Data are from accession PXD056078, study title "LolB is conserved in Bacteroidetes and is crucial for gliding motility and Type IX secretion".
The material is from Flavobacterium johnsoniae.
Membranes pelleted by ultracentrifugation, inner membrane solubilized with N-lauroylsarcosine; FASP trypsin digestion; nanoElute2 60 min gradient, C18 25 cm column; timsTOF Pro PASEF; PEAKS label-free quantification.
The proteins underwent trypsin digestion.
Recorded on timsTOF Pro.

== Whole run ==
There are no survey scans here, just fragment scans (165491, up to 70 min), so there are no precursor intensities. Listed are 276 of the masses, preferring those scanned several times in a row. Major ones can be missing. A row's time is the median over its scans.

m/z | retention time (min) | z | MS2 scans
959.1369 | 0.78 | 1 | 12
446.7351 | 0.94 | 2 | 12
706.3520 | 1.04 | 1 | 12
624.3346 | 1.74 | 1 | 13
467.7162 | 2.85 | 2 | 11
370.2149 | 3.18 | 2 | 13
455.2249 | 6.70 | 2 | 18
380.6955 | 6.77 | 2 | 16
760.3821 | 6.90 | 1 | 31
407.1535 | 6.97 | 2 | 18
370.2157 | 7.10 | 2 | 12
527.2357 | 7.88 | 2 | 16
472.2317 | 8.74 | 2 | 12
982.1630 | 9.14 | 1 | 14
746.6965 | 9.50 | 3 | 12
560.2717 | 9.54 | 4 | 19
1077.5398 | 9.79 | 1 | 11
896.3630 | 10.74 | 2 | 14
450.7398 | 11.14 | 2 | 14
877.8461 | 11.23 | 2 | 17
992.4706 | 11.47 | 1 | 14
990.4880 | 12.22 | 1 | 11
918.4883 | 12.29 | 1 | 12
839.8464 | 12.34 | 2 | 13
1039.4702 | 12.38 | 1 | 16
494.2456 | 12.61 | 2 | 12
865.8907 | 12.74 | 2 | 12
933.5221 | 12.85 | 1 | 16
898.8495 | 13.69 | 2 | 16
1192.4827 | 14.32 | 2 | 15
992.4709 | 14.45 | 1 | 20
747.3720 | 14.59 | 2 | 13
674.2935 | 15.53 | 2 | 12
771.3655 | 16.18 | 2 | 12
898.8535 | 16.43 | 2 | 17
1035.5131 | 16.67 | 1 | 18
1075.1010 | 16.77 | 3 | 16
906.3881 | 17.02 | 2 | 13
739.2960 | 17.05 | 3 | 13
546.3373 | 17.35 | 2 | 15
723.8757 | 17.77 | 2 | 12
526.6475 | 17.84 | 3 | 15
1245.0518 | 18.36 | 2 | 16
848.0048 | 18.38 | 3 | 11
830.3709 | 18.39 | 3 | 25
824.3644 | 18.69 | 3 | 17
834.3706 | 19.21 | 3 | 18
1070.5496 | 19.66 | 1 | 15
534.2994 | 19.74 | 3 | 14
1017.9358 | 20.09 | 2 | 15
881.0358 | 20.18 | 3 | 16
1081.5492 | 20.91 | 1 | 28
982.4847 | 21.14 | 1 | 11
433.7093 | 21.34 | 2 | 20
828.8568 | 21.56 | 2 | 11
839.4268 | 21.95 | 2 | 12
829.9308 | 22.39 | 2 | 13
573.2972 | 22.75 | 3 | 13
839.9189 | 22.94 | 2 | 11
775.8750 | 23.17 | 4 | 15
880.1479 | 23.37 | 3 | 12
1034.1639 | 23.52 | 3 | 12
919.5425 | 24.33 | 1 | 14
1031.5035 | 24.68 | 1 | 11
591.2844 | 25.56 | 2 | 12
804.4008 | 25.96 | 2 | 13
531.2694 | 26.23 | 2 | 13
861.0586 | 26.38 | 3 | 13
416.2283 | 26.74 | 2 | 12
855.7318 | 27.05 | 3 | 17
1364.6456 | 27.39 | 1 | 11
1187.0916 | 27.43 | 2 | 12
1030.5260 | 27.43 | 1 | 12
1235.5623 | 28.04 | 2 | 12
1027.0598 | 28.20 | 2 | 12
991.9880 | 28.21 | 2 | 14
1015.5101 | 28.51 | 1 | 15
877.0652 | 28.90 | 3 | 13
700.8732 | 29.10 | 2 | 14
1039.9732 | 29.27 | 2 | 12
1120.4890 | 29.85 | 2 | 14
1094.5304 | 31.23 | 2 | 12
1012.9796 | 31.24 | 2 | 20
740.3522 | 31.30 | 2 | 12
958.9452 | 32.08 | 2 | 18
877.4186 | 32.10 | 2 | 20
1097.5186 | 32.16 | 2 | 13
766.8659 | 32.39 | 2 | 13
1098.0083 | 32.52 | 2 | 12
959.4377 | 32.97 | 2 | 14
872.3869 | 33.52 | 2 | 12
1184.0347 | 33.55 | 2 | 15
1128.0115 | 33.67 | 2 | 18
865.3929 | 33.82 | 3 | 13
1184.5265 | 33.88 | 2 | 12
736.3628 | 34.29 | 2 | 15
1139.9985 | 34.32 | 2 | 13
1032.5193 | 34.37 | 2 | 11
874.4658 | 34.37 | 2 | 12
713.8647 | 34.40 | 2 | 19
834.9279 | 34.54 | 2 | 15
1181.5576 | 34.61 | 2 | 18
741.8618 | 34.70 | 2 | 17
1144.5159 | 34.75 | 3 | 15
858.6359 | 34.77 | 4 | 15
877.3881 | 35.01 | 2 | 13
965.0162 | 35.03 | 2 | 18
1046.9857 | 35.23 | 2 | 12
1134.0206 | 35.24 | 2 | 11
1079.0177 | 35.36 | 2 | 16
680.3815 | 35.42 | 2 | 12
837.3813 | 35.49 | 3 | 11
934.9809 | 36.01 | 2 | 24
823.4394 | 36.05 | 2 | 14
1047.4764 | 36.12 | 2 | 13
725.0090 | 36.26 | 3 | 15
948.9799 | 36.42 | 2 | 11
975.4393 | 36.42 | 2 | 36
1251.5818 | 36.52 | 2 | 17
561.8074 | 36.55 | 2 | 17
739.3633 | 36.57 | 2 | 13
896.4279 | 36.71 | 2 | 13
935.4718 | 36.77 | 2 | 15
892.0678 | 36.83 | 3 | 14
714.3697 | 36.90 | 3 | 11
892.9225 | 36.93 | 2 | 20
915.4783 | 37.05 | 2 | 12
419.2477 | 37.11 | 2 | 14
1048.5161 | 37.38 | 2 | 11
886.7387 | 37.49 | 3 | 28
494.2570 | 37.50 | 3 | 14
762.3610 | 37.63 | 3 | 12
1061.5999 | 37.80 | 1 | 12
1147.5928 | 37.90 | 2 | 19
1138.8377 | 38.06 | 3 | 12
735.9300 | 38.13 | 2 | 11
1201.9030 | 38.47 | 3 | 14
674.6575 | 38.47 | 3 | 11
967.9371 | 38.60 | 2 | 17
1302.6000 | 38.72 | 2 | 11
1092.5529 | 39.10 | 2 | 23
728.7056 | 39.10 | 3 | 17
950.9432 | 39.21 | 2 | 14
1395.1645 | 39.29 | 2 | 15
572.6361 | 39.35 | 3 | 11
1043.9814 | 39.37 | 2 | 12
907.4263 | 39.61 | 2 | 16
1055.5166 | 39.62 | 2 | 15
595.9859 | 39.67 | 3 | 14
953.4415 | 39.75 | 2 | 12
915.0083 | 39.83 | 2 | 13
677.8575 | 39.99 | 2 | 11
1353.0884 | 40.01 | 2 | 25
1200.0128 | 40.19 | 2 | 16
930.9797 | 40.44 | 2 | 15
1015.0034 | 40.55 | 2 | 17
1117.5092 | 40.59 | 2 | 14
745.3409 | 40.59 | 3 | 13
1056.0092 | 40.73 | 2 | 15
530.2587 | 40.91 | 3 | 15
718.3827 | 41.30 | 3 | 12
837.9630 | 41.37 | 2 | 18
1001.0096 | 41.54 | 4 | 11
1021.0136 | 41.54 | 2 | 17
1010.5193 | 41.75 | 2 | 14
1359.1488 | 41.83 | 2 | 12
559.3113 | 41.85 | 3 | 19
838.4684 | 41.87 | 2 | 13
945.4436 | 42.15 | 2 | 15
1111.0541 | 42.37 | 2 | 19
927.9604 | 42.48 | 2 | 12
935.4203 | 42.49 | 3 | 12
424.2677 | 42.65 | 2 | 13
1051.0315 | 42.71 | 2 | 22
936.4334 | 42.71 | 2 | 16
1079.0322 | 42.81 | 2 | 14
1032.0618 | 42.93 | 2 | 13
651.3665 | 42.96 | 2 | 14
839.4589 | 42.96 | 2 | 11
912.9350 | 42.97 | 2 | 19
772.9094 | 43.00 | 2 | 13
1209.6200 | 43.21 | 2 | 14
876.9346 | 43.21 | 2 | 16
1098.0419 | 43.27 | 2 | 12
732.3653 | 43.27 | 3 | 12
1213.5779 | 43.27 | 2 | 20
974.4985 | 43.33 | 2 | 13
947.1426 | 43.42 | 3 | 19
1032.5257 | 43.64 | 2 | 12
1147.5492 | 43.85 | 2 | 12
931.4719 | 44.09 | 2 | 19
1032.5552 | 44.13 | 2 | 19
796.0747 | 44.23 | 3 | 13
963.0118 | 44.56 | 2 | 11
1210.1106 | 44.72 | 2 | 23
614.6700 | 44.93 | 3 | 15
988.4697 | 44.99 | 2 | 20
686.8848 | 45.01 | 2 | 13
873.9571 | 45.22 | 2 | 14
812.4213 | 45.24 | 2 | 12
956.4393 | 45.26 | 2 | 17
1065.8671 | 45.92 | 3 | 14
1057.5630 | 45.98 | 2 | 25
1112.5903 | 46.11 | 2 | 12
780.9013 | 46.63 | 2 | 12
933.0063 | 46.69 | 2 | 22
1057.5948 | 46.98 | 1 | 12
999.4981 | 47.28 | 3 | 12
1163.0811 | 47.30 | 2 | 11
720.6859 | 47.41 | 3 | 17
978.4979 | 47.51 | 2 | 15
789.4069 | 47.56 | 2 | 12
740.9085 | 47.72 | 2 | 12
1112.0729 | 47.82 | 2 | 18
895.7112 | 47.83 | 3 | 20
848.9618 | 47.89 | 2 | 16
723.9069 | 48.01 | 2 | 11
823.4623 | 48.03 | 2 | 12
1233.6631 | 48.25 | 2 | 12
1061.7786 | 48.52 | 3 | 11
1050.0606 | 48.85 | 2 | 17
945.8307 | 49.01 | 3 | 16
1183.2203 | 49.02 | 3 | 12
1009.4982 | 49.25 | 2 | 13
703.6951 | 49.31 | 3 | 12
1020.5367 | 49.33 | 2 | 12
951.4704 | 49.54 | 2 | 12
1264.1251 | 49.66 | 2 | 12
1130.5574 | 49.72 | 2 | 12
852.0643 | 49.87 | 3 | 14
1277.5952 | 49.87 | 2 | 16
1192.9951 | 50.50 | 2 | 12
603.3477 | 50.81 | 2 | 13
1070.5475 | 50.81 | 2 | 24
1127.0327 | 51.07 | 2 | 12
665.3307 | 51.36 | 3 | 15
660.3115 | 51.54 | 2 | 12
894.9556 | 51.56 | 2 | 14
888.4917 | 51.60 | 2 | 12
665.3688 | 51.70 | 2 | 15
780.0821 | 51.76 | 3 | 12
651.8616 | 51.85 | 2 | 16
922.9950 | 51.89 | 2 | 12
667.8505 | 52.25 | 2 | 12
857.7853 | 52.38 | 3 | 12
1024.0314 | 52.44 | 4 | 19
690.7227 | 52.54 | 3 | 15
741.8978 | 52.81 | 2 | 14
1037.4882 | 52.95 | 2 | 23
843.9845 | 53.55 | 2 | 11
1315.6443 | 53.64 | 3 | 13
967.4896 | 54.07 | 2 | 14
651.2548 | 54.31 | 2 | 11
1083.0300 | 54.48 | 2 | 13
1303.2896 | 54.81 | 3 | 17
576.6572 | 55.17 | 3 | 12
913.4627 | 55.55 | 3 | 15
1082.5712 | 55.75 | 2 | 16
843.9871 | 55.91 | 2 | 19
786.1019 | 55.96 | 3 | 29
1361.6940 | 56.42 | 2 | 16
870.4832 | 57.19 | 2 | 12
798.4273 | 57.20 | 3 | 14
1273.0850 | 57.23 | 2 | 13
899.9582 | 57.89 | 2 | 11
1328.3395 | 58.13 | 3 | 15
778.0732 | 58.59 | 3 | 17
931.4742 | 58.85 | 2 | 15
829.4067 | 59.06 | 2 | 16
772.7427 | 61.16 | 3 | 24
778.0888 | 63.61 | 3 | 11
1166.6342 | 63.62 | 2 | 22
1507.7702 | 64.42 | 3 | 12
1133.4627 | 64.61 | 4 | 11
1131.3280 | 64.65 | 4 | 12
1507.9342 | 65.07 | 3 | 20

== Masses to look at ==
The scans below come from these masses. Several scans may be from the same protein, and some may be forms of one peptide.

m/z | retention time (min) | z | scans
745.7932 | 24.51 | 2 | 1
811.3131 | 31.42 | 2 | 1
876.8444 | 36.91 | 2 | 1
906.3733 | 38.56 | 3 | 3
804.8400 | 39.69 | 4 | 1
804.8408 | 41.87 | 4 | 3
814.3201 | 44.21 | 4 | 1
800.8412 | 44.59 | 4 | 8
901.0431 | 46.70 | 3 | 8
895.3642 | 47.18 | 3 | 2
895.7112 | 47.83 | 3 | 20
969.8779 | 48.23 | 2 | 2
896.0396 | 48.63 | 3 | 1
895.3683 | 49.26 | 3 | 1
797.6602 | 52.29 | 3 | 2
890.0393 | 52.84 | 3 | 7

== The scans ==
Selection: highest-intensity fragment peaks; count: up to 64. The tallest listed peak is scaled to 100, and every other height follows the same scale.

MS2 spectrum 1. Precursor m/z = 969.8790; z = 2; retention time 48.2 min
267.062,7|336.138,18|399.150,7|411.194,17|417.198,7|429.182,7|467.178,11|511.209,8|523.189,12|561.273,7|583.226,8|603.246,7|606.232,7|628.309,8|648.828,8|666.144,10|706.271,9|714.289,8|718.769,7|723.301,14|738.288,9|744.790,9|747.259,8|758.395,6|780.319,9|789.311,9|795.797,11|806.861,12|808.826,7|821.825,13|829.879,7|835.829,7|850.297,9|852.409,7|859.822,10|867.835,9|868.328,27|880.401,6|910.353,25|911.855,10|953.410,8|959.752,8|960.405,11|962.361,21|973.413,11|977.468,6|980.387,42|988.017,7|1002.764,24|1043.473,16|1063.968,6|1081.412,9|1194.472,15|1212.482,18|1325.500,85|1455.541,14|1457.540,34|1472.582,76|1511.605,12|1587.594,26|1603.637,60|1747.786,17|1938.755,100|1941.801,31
Hits:
1. C(cam)RAENDYATEDFMMW, 75%
Assigned peaks:
m/z 336.138: y2
m/z 467.178: y3
m/z 523.189: int(EDFM)
m/z 867.835: b14(2+)
m/z 962.361: b8-18
m/z 980.387: b8
m/z 1325.500: b11
m/z 1455.541: b12-17
m/z 1472.582: b12
m/z 1603.637: b13
m/z 1938.755: parent

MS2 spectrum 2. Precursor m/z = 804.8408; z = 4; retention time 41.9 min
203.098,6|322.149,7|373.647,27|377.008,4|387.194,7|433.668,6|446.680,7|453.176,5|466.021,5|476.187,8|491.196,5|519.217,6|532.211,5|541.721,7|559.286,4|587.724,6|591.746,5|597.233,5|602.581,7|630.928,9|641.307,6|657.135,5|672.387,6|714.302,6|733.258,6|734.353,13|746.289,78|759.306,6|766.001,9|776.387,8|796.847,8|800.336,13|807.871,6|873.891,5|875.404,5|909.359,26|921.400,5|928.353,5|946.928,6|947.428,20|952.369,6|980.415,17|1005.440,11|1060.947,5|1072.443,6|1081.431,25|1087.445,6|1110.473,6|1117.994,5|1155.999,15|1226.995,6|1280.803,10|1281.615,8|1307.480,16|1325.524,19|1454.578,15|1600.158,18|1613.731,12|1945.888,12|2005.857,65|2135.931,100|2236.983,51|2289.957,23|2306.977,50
Hits:
1. C(cam)RAENDYATEDFMM(ox)WYVAEQREEEK, 75%
2. C(cam)RAENDYATEDFM(ox)MWYVAEQREEEK, 15%
Assigned peaks under the best match:
m/z 373.647: b6(2+)
m/z 387.194: y3-18
m/z 532.211: b9-18(2+)
m/z 559.286: y9(2+)
m/z 597.233: b10-17(2+)
m/z 746.289: b6
m/z 800.336: parent-18(4+)
m/z 909.359: b7
m/z 947.428: y7
m/z 1081.431: b9
m/z 1110.473: y17-17(2+)
m/z 1307.480: b11-18
m/z 1325.524: b11
m/z 1454.578: b12-18
m/z 1613.731: y12
m/z 2135.931: y16
m/z 2236.983: y17
m/z 2289.957: y18-18

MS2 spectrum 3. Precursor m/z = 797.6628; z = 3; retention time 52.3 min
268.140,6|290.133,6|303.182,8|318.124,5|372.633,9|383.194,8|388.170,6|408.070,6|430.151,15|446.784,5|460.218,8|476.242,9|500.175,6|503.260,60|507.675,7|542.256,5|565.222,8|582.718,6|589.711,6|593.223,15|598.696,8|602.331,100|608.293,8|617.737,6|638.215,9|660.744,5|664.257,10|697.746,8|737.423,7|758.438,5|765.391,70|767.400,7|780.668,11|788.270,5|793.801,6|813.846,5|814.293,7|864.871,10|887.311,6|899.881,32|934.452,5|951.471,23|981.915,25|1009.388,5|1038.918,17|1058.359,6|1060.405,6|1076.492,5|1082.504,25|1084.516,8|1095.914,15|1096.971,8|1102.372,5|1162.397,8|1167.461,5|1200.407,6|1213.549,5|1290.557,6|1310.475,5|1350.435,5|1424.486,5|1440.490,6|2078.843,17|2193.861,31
Hits:
1. AENDYATEDFMMWYVAEQR with a sodium ion in place of a proton (+21.982 Da); the site is not settled, 90%
Assigned peaks:
m/z 303.182: y2
m/z 383.194: y6(2+)
m/z 430.151: b4
m/z 476.242: y7(2+)
m/z 503.260: y4
m/z 565.222: a5
m/z 593.223: b5
m/z 602.331: y5
m/z 664.257: b6
m/z 765.391: y6
m/z 813.846: y12(2+)
m/z 899.881: y14(2+)
m/z 934.452: y7-17
m/z 951.471: y7
m/z 1038.918: y16(2+)
m/z 1082.504: y8
m/z 1213.549: y9
m/z 1440.490: b12

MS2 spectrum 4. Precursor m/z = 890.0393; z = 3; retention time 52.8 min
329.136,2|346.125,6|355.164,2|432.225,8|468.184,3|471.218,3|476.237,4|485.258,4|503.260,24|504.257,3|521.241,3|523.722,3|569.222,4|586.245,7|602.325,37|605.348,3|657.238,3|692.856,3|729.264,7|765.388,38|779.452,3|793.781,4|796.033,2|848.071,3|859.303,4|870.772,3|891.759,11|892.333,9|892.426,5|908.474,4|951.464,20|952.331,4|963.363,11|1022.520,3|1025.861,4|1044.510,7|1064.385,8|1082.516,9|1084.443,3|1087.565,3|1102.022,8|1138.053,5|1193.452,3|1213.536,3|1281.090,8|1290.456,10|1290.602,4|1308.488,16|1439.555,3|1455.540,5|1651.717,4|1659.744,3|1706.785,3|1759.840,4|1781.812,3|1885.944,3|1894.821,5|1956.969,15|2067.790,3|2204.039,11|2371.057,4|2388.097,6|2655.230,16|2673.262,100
Compared with scan 3, the neutral mass is about 277.13 Da heavier. Recurring here: that scan's y4, y5, y6, y7, y7(2+), y8 and y9.
Hits:
1. C(cam)RAEN(-nh3)DYATEDFMMWYVAEQR, 70%
Assigned peaks:
m/z 346.125: int(TED)
m/z 432.225: y3
m/z 476.237: y7(2+)
m/z 503.260: y4
m/z 602.325: y5
m/z 729.264: b6
m/z 765.388: y6
m/z 859.303: b14(2+)
m/z 892.333: b7
m/z 951.464: y7
m/z 963.363: b8
m/z 1082.516: y8
m/z 1193.452: b10
m/z 1213.536: y9
m/z 1290.456: b11-18
m/z 1308.488: b11
m/z 1455.540: b12

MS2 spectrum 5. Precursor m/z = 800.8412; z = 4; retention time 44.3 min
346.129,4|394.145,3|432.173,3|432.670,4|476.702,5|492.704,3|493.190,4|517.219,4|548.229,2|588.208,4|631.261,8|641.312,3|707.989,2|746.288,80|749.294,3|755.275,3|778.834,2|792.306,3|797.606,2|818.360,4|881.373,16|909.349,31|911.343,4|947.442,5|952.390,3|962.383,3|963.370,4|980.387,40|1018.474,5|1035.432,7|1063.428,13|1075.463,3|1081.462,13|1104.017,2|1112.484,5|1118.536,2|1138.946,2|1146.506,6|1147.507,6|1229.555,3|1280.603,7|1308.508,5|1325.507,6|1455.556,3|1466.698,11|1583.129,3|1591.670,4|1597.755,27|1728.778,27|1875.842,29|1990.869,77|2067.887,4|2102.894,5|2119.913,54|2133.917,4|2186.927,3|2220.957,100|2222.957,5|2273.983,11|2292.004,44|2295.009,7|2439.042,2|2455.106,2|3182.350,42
Hits:
1. C(cam)RAENDYATEDFMMWYVAEQREEEK, 99%
Assigned peaks:
m/z 394.145: int(DFM)
m/z 493.190: int(TEDF)
m/z 517.219: b4
m/z 631.261: b5
m/z 746.288: b6
m/z 909.349: b7
m/z 947.442: y7
m/z 952.390: a8
m/z 962.383: b8-18
m/z 963.370: b8-17
m/z 980.387: b8
m/z 1018.474: y8
m/z 1063.428: b9-18
m/z 1146.506: y18(2+)
m/z 1280.603: y10
m/z 1325.507: b11
m/z 1455.556: b12-17
m/z 1466.698: y11
m/z 1597.755: y12
m/z 1728.778: y13
m/z 1875.842: y14
m/z 1990.869: y15
m/z 2102.894: y16-17
m/z 2119.913: y16
m/z 2220.957: y17
m/z 2273.983: y18-18
m/z 2292.004: y18

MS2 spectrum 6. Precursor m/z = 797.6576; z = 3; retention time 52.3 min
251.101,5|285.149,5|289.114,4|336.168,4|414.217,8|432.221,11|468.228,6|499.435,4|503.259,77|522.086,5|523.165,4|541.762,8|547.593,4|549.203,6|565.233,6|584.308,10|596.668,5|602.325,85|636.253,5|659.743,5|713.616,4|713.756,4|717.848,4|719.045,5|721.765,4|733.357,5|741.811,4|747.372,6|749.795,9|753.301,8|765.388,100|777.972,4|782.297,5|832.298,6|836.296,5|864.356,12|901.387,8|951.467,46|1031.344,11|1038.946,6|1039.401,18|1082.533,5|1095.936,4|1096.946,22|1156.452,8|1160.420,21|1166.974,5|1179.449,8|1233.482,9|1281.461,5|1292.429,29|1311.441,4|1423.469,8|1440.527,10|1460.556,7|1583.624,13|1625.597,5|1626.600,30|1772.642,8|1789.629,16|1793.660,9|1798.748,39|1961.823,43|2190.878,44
The same precursor as scan 3 and at about the same time. Recurring here: that scan's y4, y5, y6 and y7.
Hits:
1. AENDYATEDFMMWYVAEQR with a sodium ion in place of a proton (+21.982 Da) (unlocalised), 90%
Assigned peaks:
m/z 414.217: y3-18
m/z 432.221: y3
m/z 503.259: y4
m/z 541.762: y8(2+)
m/z 584.308: y5-18
m/z 602.325: y5
m/z 747.372: y6-18
m/z 765.388: y6
m/z 864.356: y13(2+)
m/z 951.467: y7
m/z 1031.344: b9
m/z 1038.946: y16(2+)
m/z 1095.936: y17(2+)
m/z 1160.420: b10-18
m/z 1292.429: b11-17
m/z 1423.469: b12-17
m/z 1440.527: b12
m/z 1626.600: b13
m/z 1772.642: b14-17
m/z 1789.629: b14
m/z 1798.748: y14
m/z 1961.823: y15
m/z 2190.878: y17

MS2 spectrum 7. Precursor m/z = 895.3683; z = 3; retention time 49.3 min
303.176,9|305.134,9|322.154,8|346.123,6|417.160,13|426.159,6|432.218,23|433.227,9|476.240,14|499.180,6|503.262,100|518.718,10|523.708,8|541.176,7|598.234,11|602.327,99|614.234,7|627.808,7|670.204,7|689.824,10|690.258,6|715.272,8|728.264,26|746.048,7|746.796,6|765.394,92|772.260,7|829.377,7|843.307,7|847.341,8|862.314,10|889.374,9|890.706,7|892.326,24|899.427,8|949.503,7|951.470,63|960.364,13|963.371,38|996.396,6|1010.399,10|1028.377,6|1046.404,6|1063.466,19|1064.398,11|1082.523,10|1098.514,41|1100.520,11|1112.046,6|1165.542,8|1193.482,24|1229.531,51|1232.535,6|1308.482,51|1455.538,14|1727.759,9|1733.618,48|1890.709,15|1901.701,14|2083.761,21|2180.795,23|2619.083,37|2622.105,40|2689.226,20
Against scan 3, this peptide measures about 293.12 Da heavier. Recurring here: scan 3's y2, y4, y5, y6, y7 and y7(2+). Moved by the same mass: that scan's b12 to 1733.618 (b14 here).
Hits:
1. C(cam)RAEN(-nh3)DYATEDFMM(ox)WYVAEQR, 65%
2. C(cam)RAEN(-nh3)DYATEDFM(ox)MWYVAEQR, 5%
Assigned peaks under the best match:
m/z 303.176: y2
m/z 346.123: int(TED)
m/z 417.160: int(ATED)
m/z 432.218: y3
m/z 476.240: y7(2+)
m/z 503.262: y4
m/z 523.708: b9-18(2+)
m/z 541.176: int(DFMM(ox))
m/z 602.327: y5
m/z 614.234: b5
m/z 728.264: b12(2+)
m/z 765.394: y6
m/z 889.374: parent-18(3+)
m/z 892.326: b7
m/z 951.470: y7
m/z 960.364: b15(2+)
m/z 963.371: b8
m/z 1046.404: b9-18
m/z 1064.398: b9
m/z 1098.514: y8
m/z 1165.542: y9-64
m/z 1229.531: y9
m/z 1308.482: b11
m/z 1455.538: b12
m/z 1733.618: b14
m/z 1901.701: b15-18

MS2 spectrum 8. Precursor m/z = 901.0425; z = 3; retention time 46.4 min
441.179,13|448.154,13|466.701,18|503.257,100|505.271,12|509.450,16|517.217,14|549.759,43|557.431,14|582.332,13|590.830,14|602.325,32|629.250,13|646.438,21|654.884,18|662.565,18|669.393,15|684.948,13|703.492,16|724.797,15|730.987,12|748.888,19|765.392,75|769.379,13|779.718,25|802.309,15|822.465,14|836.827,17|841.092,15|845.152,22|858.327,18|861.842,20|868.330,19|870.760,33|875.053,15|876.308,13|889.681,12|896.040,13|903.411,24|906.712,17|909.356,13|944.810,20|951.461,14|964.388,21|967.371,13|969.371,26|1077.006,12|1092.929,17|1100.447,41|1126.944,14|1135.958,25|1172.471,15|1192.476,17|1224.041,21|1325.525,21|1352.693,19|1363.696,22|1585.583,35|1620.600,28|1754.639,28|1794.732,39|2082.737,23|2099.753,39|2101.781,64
Relative to scan 5, the neutral mass is about 499.23 Da lighter. Shared peaks include scan 5's b4, b7 and b11.
Hits:
1. C(cam)RAENDYATEDFMM(ox)WYVAEQR, 75%
2. C(cam)RAENDYATEDFM(ox)MWYVAEQR, 10%
Assigned peaks under the best match:
m/z 503.257: y4
m/z 517.217: b4
m/z 549.759: y8(2+)
m/z 602.325: y5
m/z 765.392: y6
m/z 802.309: b13(2+)
m/z 909.356: b7
m/z 951.461: y7
m/z 1126.944: b18-17(2+)
m/z 1192.476: b10-18
m/z 1325.525: b11
m/z 1585.583: b13-18
m/z 2082.737: b16-17
m/z 2099.753: b16

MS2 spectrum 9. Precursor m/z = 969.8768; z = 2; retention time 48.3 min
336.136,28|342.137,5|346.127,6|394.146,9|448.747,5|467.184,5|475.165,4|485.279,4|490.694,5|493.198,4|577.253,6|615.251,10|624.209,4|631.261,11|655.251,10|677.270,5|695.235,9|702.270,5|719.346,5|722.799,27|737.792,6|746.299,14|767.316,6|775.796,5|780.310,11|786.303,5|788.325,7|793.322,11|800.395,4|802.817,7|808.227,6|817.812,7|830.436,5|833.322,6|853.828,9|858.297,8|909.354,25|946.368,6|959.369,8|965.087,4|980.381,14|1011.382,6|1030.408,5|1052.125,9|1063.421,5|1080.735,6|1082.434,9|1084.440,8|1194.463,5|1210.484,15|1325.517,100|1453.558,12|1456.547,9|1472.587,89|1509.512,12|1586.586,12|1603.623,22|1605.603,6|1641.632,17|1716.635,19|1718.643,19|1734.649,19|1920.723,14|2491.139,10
Compared with scan 5, the neutral mass is about 1261.60 Da lighter. Shared peaks include that scan's b5, b6, b7, b8 and b11. Moved by the same mass: scan 5's y13 to 467.184 (y3 here), y17 to 959.369 (y7 here), y18 to 1030.408 (y8 here).
Hits:
1. C(cam)RAENDYATEDFMMW, 99%
Assigned peaks:
m/z 336.136: y2
m/z 346.127: int(TED)
m/z 394.146: int(DFM)
m/z 467.184: y3
m/z 490.694: b8(2+)
m/z 493.198: int(TEDF)
m/z 631.261: b5
m/z 746.299: b6
m/z 909.354: b7
m/z 959.369: y7
m/z 980.381: b8
m/z 1030.408: y8
m/z 1063.421: b9-18
m/z 1210.484: b10
m/z 1325.517: b11
m/z 1472.587: b12
m/z 1586.586: b13-17
m/z 1603.623: b13
m/z 1605.603: y13-17
m/z 1716.635: b14-18
m/z 1734.649: b14

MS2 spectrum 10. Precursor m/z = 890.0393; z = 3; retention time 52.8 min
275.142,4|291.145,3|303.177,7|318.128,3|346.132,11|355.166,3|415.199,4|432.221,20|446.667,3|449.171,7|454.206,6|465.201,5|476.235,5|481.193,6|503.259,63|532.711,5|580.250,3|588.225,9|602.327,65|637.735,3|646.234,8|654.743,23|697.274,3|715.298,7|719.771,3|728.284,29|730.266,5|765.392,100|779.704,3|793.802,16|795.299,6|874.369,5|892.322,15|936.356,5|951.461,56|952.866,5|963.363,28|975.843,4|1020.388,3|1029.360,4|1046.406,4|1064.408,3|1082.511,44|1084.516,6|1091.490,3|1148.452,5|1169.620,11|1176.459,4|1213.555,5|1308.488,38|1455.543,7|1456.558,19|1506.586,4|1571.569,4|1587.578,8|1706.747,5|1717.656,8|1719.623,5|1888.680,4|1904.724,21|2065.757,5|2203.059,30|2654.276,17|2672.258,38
Relative to scan 3, this peptide measures about 277.13 Da heavier. The peaks in common include that scan's y2, y4, y5, y6, y7, y7(2+), y8 and y9. Shifted by that mass: that scan's b12 to 1717.656 (b14 here).
Hits:
1. C(pyrocam)RAENDYATEDFMMWYVAEQR, 65%
Assigned peaks:
m/z 303.177: y2
m/z 318.128: int(MW)
m/z 415.199: y3-17
m/z 432.221: y3
m/z 446.667: b7(2+)
m/z 449.171: int(MMW)
m/z 465.201: int(YATE)
m/z 476.235: y7(2+)
m/z 481.193: int(MWY)
m/z 503.259: y4
m/z 532.711: b9(2+)
m/z 588.225: b10-18(2+)
m/z 602.327: y5
m/z 646.234: b11-17(2+)
m/z 654.743: b11(2+)
m/z 719.771: b12-17(2+)
m/z 728.284: b12(2+)
m/z 765.392: y6
m/z 793.802: b13(2+)
m/z 892.322: b7
m/z 951.461: y7
m/z 963.363: b8
m/z 1046.406: b9-18
m/z 1064.408: b9
m/z 1082.511: y8
m/z 1213.555: y9
m/z 1308.488: b11
m/z 1455.543: b12
m/z 1717.656: b14

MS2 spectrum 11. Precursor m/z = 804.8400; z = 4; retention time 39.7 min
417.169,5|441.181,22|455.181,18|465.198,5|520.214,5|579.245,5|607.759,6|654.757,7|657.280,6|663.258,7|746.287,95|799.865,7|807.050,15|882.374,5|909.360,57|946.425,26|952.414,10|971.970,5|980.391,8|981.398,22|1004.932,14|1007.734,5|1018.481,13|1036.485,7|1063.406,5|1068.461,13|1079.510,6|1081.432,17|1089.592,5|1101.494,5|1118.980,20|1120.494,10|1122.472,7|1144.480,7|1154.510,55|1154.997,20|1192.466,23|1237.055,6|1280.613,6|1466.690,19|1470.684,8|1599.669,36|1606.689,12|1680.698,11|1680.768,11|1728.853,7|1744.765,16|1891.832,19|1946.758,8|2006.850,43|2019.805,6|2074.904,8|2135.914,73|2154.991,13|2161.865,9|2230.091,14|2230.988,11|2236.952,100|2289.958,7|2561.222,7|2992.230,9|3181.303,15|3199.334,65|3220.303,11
Relative to scan 5, this peptide measures about 16.00 Da heavier. Shared peaks include scan 5's b6, b7, b8, y8, y10 and y11. Shifted by that mass: scan 5's y13 to 1744.765, y14 to 1891.832, y15 to 2006.850, y16 to 2135.914, y17 to 2236.952.
Hits:
1. C(cam)RAENDYATEDFMM(ox)WYVAEQREEEK, 60%
2. C(cam)RAENDYATEDFM(ox)MWYVAEQREEEK, 30%
Assigned peaks under the best match:
m/z 455.181: b7(2+)
m/z 465.198: int(YATE)
m/z 663.258: b11(2+)
m/z 746.287: b6
m/z 909.360: b7
m/z 946.425: y14(2+)
m/z 980.391: b8
m/z 1018.481: y8
m/z 1068.461: y16(2+)
m/z 1081.432: b9
m/z 1118.980: y17(2+)
m/z 1154.510: y18(2+)
m/z 1192.466: b10-18
m/z 1280.613: y10
m/z 1466.690: y11
m/z 1680.768: y13-64
m/z 1744.765: y13
m/z 1891.832: y14
m/z 2006.850: y15
m/z 2135.914: y16
m/z 2236.952: y17
m/z 2289.958: y18-18

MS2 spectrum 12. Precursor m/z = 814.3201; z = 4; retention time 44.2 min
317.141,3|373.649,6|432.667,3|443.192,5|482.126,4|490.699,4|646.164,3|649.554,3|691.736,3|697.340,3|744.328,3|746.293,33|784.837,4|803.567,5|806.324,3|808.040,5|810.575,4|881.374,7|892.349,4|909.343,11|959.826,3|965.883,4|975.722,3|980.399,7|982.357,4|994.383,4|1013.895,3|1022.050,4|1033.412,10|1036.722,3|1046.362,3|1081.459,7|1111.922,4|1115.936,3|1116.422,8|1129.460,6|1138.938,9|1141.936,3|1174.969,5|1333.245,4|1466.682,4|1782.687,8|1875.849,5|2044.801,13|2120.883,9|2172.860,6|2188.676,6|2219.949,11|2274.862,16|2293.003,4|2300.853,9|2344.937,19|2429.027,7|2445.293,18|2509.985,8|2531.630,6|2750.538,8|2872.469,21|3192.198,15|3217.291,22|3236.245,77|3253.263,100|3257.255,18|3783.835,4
Hits:
1. C(cam)RAENDYATEDFMM(ox)WYVAEQREEEK and a calcium ion in place of two protons (+37.947 Da), position not fixed by the fragments, 20%
2. C(cam)RAENDYATEDFM(ox)MWYVAEQREEEK and a calcium ion in place of two protons (+37.947 Da), position not fixed by the fragments, 15%
Assigned peaks under the best match:
m/z 317.141: b2
m/z 373.649: b6(2+)
m/z 490.699: b8(2+)
m/z 746.293: b6
m/z 909.343: b7
m/z 980.399: b8
m/z 1013.895: y15-18(2+)
m/z 1036.722: b24(3+)
m/z 1129.460: y17-17(2+)
m/z 1466.682: y11
m/z 2044.801: y15
m/z 2274.862: y17

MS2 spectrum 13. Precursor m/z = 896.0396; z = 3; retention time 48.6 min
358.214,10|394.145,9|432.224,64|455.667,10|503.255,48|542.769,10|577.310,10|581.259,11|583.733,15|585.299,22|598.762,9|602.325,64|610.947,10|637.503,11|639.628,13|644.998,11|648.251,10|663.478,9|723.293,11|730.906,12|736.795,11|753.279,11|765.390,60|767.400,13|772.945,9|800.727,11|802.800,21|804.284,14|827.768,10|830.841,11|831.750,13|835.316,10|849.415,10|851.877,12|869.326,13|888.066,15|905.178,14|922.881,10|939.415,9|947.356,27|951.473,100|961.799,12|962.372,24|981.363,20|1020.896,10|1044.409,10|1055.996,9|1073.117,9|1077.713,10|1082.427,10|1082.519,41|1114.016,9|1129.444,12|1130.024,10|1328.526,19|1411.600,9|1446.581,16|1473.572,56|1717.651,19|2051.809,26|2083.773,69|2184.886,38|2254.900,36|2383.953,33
Compared with scan 3, this peptide measures about 295.13 Da heavier. Recurring here: scan 3's y4, y5, y6, y7 and y8.
Hits:
1. C(cam)RAEN(deam)DYATEDFMMWYVAEQR, 90%
Assigned peaks:
m/z 394.145: int(DFM)
m/z 432.224: y3
m/z 455.667: b7(2+)
m/z 503.255: y4
m/z 585.299: y5-17
m/z 598.762: y9-17(2+)
m/z 602.325: y5
m/z 765.390: y6
m/z 802.800: b13(2+)
m/z 951.473: y7
m/z 981.363: b8
m/z 1082.427: b9
m/z 1082.519: y8
m/z 1473.572: b12
m/z 1717.651: b14-18
m/z 2254.900: b18
m/z 2383.953: b19

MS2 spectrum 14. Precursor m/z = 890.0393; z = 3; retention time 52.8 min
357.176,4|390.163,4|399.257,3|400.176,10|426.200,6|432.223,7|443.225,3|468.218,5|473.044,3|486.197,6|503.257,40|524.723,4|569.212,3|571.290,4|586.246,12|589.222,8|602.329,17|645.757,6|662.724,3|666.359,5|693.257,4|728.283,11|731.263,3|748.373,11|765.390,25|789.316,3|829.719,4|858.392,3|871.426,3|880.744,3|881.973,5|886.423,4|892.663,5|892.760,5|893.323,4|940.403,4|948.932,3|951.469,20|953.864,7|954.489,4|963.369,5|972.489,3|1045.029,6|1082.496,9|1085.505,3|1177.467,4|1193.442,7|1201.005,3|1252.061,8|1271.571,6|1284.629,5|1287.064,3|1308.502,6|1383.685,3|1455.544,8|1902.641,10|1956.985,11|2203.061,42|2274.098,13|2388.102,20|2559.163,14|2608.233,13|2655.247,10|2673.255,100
Relative to scan 13, this peptide measures about 18.00 Da lighter. The peaks in common include that scan's y3, y4, y5, y6, y7 and y8. Shifted by that mass: scan 13's b8 to 963.369, b12 to 1455.544.
Hits:
1. C(pyrocam)RAENDYATEDFMMWYVAEQR, 65%
Assigned peaks:
m/z 432.223: y3
m/z 503.257: y4
m/z 602.329: y5
m/z 728.283: b12(2+)
m/z 748.373: y6-17
m/z 765.390: y6
m/z 951.469: y7
m/z 963.369: b8
m/z 1082.496: y8
m/z 1193.442: b10
m/z 1308.502: b11
m/z 1455.544: b12

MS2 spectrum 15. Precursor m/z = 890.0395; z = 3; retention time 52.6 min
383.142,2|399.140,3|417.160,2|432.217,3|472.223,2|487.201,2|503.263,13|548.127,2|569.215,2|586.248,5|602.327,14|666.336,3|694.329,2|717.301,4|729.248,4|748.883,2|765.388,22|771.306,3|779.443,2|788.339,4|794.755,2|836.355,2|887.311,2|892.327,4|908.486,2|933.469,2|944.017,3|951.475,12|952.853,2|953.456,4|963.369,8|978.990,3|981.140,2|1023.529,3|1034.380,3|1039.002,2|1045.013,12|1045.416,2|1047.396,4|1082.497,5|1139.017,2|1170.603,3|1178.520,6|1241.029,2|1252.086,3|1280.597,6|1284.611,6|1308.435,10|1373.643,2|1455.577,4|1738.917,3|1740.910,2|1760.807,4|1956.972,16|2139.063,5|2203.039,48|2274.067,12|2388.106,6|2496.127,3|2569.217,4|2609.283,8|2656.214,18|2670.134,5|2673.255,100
Relative to scan 13, the neutral mass is about 18.00 Da lighter. Recurring here: scan 13's y3, y4, y5, y6, y7 and y8. Moved by the same mass: that scan's b8 to 963.369, b12 to 1455.577.
Hits:
1. C(cam)RAEN(-nh3)DYATEDFMMWYVAEQR, 65%
Assigned peaks:
m/z 417.160: int(ATED)
m/z 432.217: y3
m/z 503.263: y4
m/z 602.327: y5
m/z 729.248: b6
m/z 765.388: y6
m/z 892.327: b7
m/z 933.469: y7-18
m/z 951.475: y7
m/z 963.369: b8
m/z 1047.396: b9-17
m/z 1082.497: y8
m/z 1455.577: b12

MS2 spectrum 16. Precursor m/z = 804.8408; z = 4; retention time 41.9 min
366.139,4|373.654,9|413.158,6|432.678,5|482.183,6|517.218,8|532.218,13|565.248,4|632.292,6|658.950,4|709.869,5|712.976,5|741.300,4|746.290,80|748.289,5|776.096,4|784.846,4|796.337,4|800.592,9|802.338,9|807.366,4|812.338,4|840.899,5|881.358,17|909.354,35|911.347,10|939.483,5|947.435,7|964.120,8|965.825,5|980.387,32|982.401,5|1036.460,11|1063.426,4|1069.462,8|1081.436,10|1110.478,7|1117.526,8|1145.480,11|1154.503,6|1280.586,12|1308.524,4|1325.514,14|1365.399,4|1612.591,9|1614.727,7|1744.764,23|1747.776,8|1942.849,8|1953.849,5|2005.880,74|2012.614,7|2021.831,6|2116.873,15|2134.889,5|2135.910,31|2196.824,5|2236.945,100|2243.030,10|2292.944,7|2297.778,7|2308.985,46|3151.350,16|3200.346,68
Compared with scan 5, the neutral mass is about 16.00 Da heavier. Shared peaks include that scan's b4, b6, b7, b8, b11 and y7. Shifted by that mass, divided by the ion's charge: that scan's y13 to 1744.764, y16 to 2135.910, y17 to 2236.945, y18(2+) to 1154.503.
Hits:
1. C(cam)RAENDYATEDFMM(ox)WYVAEQREEEK, 85%
Assigned peaks:
m/z 373.654: b6(2+)
m/z 482.183: b8-17(2+)
m/z 517.218: b4
m/z 532.218: b9-18(2+)
m/z 632.292: y10-17(2+)
m/z 746.290: b6
m/z 800.592: parent-17(4+)
m/z 807.366: y12(2+)
m/z 881.358: a7
m/z 909.354: b7
m/z 947.435: y7
m/z 980.387: b8
m/z 1063.426: b9-18
m/z 1081.436: b9
m/z 1110.478: y17-17(2+)
m/z 1145.480: y18-18(2+)
m/z 1154.503: y18(2+)
m/z 1325.514: b11
m/z 1744.764: y13
m/z 2135.910: y16
m/z 2236.945: y17

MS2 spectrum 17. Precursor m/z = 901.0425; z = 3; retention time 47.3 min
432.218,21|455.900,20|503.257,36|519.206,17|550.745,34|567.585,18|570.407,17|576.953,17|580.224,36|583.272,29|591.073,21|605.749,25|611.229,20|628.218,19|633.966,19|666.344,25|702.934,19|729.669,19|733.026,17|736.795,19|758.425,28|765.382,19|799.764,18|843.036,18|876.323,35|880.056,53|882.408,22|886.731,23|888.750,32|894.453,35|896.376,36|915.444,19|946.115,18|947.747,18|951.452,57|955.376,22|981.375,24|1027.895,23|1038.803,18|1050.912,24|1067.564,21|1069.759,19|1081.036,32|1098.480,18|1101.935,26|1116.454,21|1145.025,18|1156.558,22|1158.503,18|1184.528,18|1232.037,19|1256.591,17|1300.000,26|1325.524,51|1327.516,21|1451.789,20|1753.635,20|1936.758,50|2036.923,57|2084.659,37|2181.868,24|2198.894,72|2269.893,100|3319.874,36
Against scan 13, the neutral mass is about 15.01 Da heavier. The peaks in common include that scan's y3, y4, y6 and y7. Shifted by that mass: scan 13's b18 to 2269.893.
Hits:
1. C(cam)RAENDYATEDFMM(ox)WYVAEQR, 55%
2. C(cam)RAENDYATEDFM(ox)MWYVAEQR, 35%
Assigned peaks under the best match:
m/z 432.218: y3
m/z 503.257: y4
m/z 605.749: b10(2+)
m/z 736.795: b12(2+)
m/z 765.382: y6
m/z 951.452: y7
m/z 1325.524: b11
m/z 1936.758: b15
m/z 2181.868: b17-17
m/z 2198.894: b17
m/z 2269.893: b18

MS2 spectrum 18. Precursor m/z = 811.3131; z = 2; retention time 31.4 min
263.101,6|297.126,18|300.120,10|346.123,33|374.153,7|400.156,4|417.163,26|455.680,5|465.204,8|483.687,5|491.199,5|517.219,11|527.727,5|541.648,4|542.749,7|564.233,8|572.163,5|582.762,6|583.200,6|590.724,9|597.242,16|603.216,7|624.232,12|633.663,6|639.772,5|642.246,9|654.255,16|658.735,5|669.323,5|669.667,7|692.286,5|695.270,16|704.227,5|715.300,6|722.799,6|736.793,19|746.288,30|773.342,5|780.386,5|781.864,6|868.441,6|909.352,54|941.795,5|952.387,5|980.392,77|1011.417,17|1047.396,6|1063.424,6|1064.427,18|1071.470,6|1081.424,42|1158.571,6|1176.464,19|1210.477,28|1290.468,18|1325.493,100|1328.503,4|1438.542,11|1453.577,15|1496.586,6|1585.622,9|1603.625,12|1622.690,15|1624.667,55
Compared with scan 9, this peptide measures about 317.13 Da lighter. Recurring here: scan 9's b6, b7, b8, b10 and b11. Moved by the same mass: scan 9's y7 to 642.246 (y5 here).
Hits:
1. C(cam)RAENDYATEDFM, 99%
Assigned peaks:
m/z 263.101: int(DF)
m/z 297.126: y2
m/z 346.123: int(TED)
m/z 417.163: int(ATED)
m/z 517.219: b4
m/z 624.232: y5-18
m/z 642.246: y5
m/z 654.255: b11-18(2+)
m/z 695.270: y6-18
m/z 722.799: y12-17(2+)
m/z 736.793: b12(2+)
m/z 746.288: b6
m/z 909.352: b7
m/z 980.392: b8
m/z 1063.424: b9-18
m/z 1064.427: b9-17
m/z 1081.424: b9
m/z 1210.477: b10
m/z 1325.493: b11

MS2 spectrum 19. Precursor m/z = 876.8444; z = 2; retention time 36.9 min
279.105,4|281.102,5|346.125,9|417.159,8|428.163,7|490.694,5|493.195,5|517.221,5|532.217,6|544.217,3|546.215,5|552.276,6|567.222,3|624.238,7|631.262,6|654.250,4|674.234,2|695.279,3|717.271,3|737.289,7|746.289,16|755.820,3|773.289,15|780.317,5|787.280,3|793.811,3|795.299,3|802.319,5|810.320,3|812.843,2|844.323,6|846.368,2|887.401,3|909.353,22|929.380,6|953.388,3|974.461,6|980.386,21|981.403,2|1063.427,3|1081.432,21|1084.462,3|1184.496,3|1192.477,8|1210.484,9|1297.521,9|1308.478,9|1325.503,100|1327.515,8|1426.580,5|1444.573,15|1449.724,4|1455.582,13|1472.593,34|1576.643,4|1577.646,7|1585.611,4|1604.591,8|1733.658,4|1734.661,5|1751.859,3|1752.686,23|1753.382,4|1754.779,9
Relative to scan 18, this peptide measures about 131.06 Da heavier. Shared peaks include scan 18's b4, b6, b7, b8, b9, b10 and b11. Shifted by that mass, divided by the ion's charge: scan 18's b12(2+) to 802.319 (b13(2+) here).
Hits:
1. C(cam)RAENDYATEDFMM, 99%
Assigned peaks:
m/z 281.102: y2
m/z 346.125: int(TED)
m/z 417.159: int(ATED)
m/z 428.163: y3
m/z 490.694: b8(2+)
m/z 493.195: int(TEDF)
m/z 517.221: b4
m/z 532.217: b9-18(2+)
m/z 631.262: b5
m/z 654.250: b11-18(2+)
m/z 746.289: b6
m/z 773.289: y6
m/z 793.811: b13-17(2+)
m/z 802.319: b13(2+)
m/z 844.323: y7
m/z 909.353: b7
m/z 980.386: b8
m/z 1063.427: b9-18
m/z 1081.432: b9
m/z 1192.477: b10-18
m/z 1210.484: b10
m/z 1297.521: a11
m/z 1308.478: b11-17
m/z 1325.503: b11
m/z 1444.573: a12
m/z 1472.593: b12
m/z 1585.611: b13-18

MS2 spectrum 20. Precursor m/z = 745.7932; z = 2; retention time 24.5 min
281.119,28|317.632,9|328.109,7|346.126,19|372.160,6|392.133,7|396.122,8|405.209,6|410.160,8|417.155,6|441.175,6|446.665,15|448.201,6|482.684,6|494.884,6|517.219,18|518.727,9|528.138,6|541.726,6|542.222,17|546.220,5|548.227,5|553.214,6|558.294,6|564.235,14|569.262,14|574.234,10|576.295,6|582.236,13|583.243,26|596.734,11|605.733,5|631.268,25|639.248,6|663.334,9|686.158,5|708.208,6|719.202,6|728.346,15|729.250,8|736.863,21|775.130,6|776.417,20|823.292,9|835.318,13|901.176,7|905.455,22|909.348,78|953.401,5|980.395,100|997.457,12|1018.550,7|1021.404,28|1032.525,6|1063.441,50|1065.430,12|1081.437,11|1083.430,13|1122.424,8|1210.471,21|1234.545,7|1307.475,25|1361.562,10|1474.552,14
Relative to scan 18, this peptide measures about 131.04 Da lighter. Recurring here: that scan's b4, b7, b8, b9 and b10.
Hits:
1. C(cam)RAENDYATEDF, 98%
Assigned peaks:
m/z 346.126: int(TED)
m/z 410.160: y3
m/z 446.665: b7-17(2+)
m/z 517.219: b4
m/z 564.235: y5-18
m/z 582.236: y5
m/z 596.734: b10-18(2+)
m/z 605.733: b10(2+)
m/z 631.268: b5
m/z 729.250: b6-17
m/z 909.348: b7
m/z 980.395: b8
m/z 1063.441: b9-18
m/z 1081.437: b9
m/z 1210.471: b10
m/z 1307.475: b11-18

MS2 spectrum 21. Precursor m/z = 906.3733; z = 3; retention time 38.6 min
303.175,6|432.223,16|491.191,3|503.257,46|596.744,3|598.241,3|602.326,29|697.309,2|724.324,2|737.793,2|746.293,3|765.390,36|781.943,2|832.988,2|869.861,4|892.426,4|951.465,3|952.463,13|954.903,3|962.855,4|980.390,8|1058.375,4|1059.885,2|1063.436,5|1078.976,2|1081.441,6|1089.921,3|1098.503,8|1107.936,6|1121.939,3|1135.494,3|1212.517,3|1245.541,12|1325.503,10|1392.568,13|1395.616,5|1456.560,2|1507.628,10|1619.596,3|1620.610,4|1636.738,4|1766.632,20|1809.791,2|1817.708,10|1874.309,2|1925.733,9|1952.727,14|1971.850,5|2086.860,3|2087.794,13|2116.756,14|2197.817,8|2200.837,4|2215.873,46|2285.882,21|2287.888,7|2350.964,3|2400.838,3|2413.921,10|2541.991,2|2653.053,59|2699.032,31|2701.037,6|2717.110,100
Relative to scan 16, this peptide measures about 499.24 Da lighter. Recurring here: that scan's b6, b8, b9 and b11. Moved by the same mass: scan 16's y13 to 1245.541 (y9 here).
Hits:
1. C(cam)RAENDYATEDFM(ox)M(ox)WYVAEQR, 99%
Assigned peaks:
m/z 303.175: y2
m/z 432.223: y3
m/z 503.257: y4
m/z 596.744: b10-18(2+)
m/z 602.326: y5
m/z 746.293: b6
m/z 765.390: y6
m/z 951.465: y7
m/z 980.390: b8
m/z 1063.436: b9-18
m/z 1081.441: b9
m/z 1098.503: y8
m/z 1107.936: b17(2+)
m/z 1245.541: y9
m/z 1325.503: b11
m/z 1507.628: y11
m/z 1619.596: b13
m/z 1620.610: b13 iso1
m/z 1766.632: b14
m/z 1952.727: b15
m/z 1971.850: y15
m/z 2086.860: y16
m/z 2197.817: b17-17
m/z 2285.882: b18
m/z 2717.110: parent

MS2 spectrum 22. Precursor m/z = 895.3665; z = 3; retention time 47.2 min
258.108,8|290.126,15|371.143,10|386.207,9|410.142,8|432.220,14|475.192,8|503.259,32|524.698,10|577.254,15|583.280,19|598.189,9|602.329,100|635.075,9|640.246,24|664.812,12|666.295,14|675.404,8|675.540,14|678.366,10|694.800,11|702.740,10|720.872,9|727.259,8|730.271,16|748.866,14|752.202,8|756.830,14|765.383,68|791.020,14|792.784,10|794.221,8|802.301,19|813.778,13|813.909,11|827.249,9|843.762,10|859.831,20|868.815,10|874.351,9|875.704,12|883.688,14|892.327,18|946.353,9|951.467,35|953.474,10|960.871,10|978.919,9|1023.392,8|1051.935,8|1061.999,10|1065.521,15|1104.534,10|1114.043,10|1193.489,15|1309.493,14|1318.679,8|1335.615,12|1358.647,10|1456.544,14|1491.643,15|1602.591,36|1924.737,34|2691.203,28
Hits:
1. C(pyrocam)RAENDYATEDFM(ox)MWYVAEQR, 30%
2. C(pyrocam)RAENDYATEDFMM(ox)WYVAEQR, 5%
Assigned peaks under the best match:
m/z 371.143: b3
m/z 410.142: int(DFM(ox))
m/z 432.220: y3
m/z 503.259: y4
m/z 602.329: y5
m/z 765.383: y6
m/z 792.784: b13-18(2+)
m/z 892.327: b7
m/z 946.353: b8-17
m/z 951.467: y7
m/z 1491.643: y11
m/z 1602.591: b13

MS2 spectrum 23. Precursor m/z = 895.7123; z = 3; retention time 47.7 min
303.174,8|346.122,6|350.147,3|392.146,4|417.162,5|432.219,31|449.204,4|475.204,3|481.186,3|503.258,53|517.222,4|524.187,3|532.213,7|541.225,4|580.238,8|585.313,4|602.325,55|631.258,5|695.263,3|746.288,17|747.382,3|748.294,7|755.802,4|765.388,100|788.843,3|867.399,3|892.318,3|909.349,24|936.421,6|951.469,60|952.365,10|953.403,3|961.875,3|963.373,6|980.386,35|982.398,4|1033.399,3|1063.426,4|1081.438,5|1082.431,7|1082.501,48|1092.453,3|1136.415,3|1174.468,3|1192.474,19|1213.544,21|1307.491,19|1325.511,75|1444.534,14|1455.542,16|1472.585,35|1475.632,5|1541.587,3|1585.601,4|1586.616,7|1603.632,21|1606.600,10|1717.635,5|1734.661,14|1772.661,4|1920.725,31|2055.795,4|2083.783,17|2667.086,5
Relative to scan 13, this peptide measures about 0.98 Da lighter. The peaks in common include that scan's y3, y4, y5, y6, y7 and y8. Moved by the same mass: that scan's b8 to 980.386, b9 to 1081.438, b12 to 1472.585.
Hits:
1. C(cam)RAENDYATEDFMMWYVAEQR, 99%
Assigned peaks:
m/z 303.174: y2
m/z 346.122: int(TED)
m/z 350.147: int(WY)
m/z 392.146: int(EDF)
m/z 417.162: int(ATED)
m/z 432.219: y3
m/z 481.186: int(MWY)
m/z 503.258: y4
m/z 517.222: b4
m/z 532.213: b9-18(2+)
m/z 541.225: b9(2+)
m/z 602.325: y5
m/z 631.258: b5
m/z 746.288: b6
m/z 747.382: y6-18
m/z 765.388: y6
m/z 892.318: b7-17
m/z 909.349: b7
m/z 951.469: y7
m/z 952.365: b15-17(2+)
m/z 963.373: b8-17
m/z 980.386: b8
m/z 1033.399: b16-18(2+)
m/z 1063.426: b9-18
m/z 1081.438: b9
m/z 1082.501: y8
m/z 1192.474: b10-18
m/z 1213.544: y9
m/z 1307.491: b11-18
m/z 1325.511: b11
m/z 1455.542: b12-17
m/z 1472.585: b12
m/z 1475.632: y11
m/z 1585.601: b13-18
m/z 1586.616: b13-17
m/z 1603.632: b13
m/z 1717.635: b14-17
m/z 1734.661: b14
m/z 1920.725: b15
m/z 2055.795: a16
m/z 2083.783: b16

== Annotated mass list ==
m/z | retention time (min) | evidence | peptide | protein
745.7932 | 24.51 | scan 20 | C(cam)RAENDYATEDF | Ferritin (A5FM49)
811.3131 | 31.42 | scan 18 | C(cam)RAENDYATEDFM | Ferritin (A5FM49)
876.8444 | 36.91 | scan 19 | C(cam)RAENDYATEDFMM | Ferritin (A5FM49)
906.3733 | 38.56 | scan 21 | C(cam)RAENDYATEDFM(ox)M(ox)WYVAEQR | Ferritin (A5FM49)
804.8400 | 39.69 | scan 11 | C(cam)RAENDYATEDFMM(ox)WYVAEQREEEK (site uncertain) | Ferritin (A5FM49)
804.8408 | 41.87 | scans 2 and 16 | C(cam)RAENDYATEDFMM(ox)WYVAEQREEEK | Ferritin (A5FM49)
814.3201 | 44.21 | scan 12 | C(cam)RAENDYATEDFMM(ox)WYVAEQREEEK + a calcium ion in place of two protons (+37.947 Da) (site open) (only a guess) | Ferritin (A5FM49), if the peptide is right
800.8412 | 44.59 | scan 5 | C(cam)RAENDYATEDFMMWYVAEQREEEK | Ferritin (A5FM49)
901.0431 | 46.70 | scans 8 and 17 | C(cam)RAENDYATEDFMM(ox)WYVAEQR (site uncertain) | Ferritin (A5FM49)
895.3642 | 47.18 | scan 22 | C(pyrocam)RAENDYATEDFM(ox)MWYVAEQR (only a guess) | Ferritin (A5FM49), if the peptide is right
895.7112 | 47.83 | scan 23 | C(cam)RAENDYATEDFMMWYVAEQR | Ferritin (A5FM49)
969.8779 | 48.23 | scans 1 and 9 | C(cam)RAENDYATEDFMMW | Ferritin (A5FM49)
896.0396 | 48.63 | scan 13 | C(cam)RAEN(deam)DYATEDFMMWYVAEQR | Ferritin (A5FM49)
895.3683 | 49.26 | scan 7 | C(cam)RAEN(-nh3)DYATEDFMM(ox)WYVAEQR (uncertain) | Ferritin (A5FM49), if the peptide is right
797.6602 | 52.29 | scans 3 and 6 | AENDYATEDFMMWYVAEQR, carrying a sodium ion in place of a proton (+21.982 Da) at an undetermined site | Ferritin (A5FM49)
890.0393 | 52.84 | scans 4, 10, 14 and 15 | C(cam)RAEN(-nh3)DYATEDFMMWYVAEQR (uncertain) | Ferritin (A5FM49), if the peptide is right

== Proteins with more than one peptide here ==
- Scans 2, 3, 5, 6, 8, 9, 11, 13, 16, 17, 18, 19, 20, 21 and 23: 7 peptides of Ferritin (Fjoh_0690, A5FM49). These scans cover residues 117-141 of its 172 residues. Scans 1, 4, 7, 10, 12, 14, 15 and 22 may belong here too.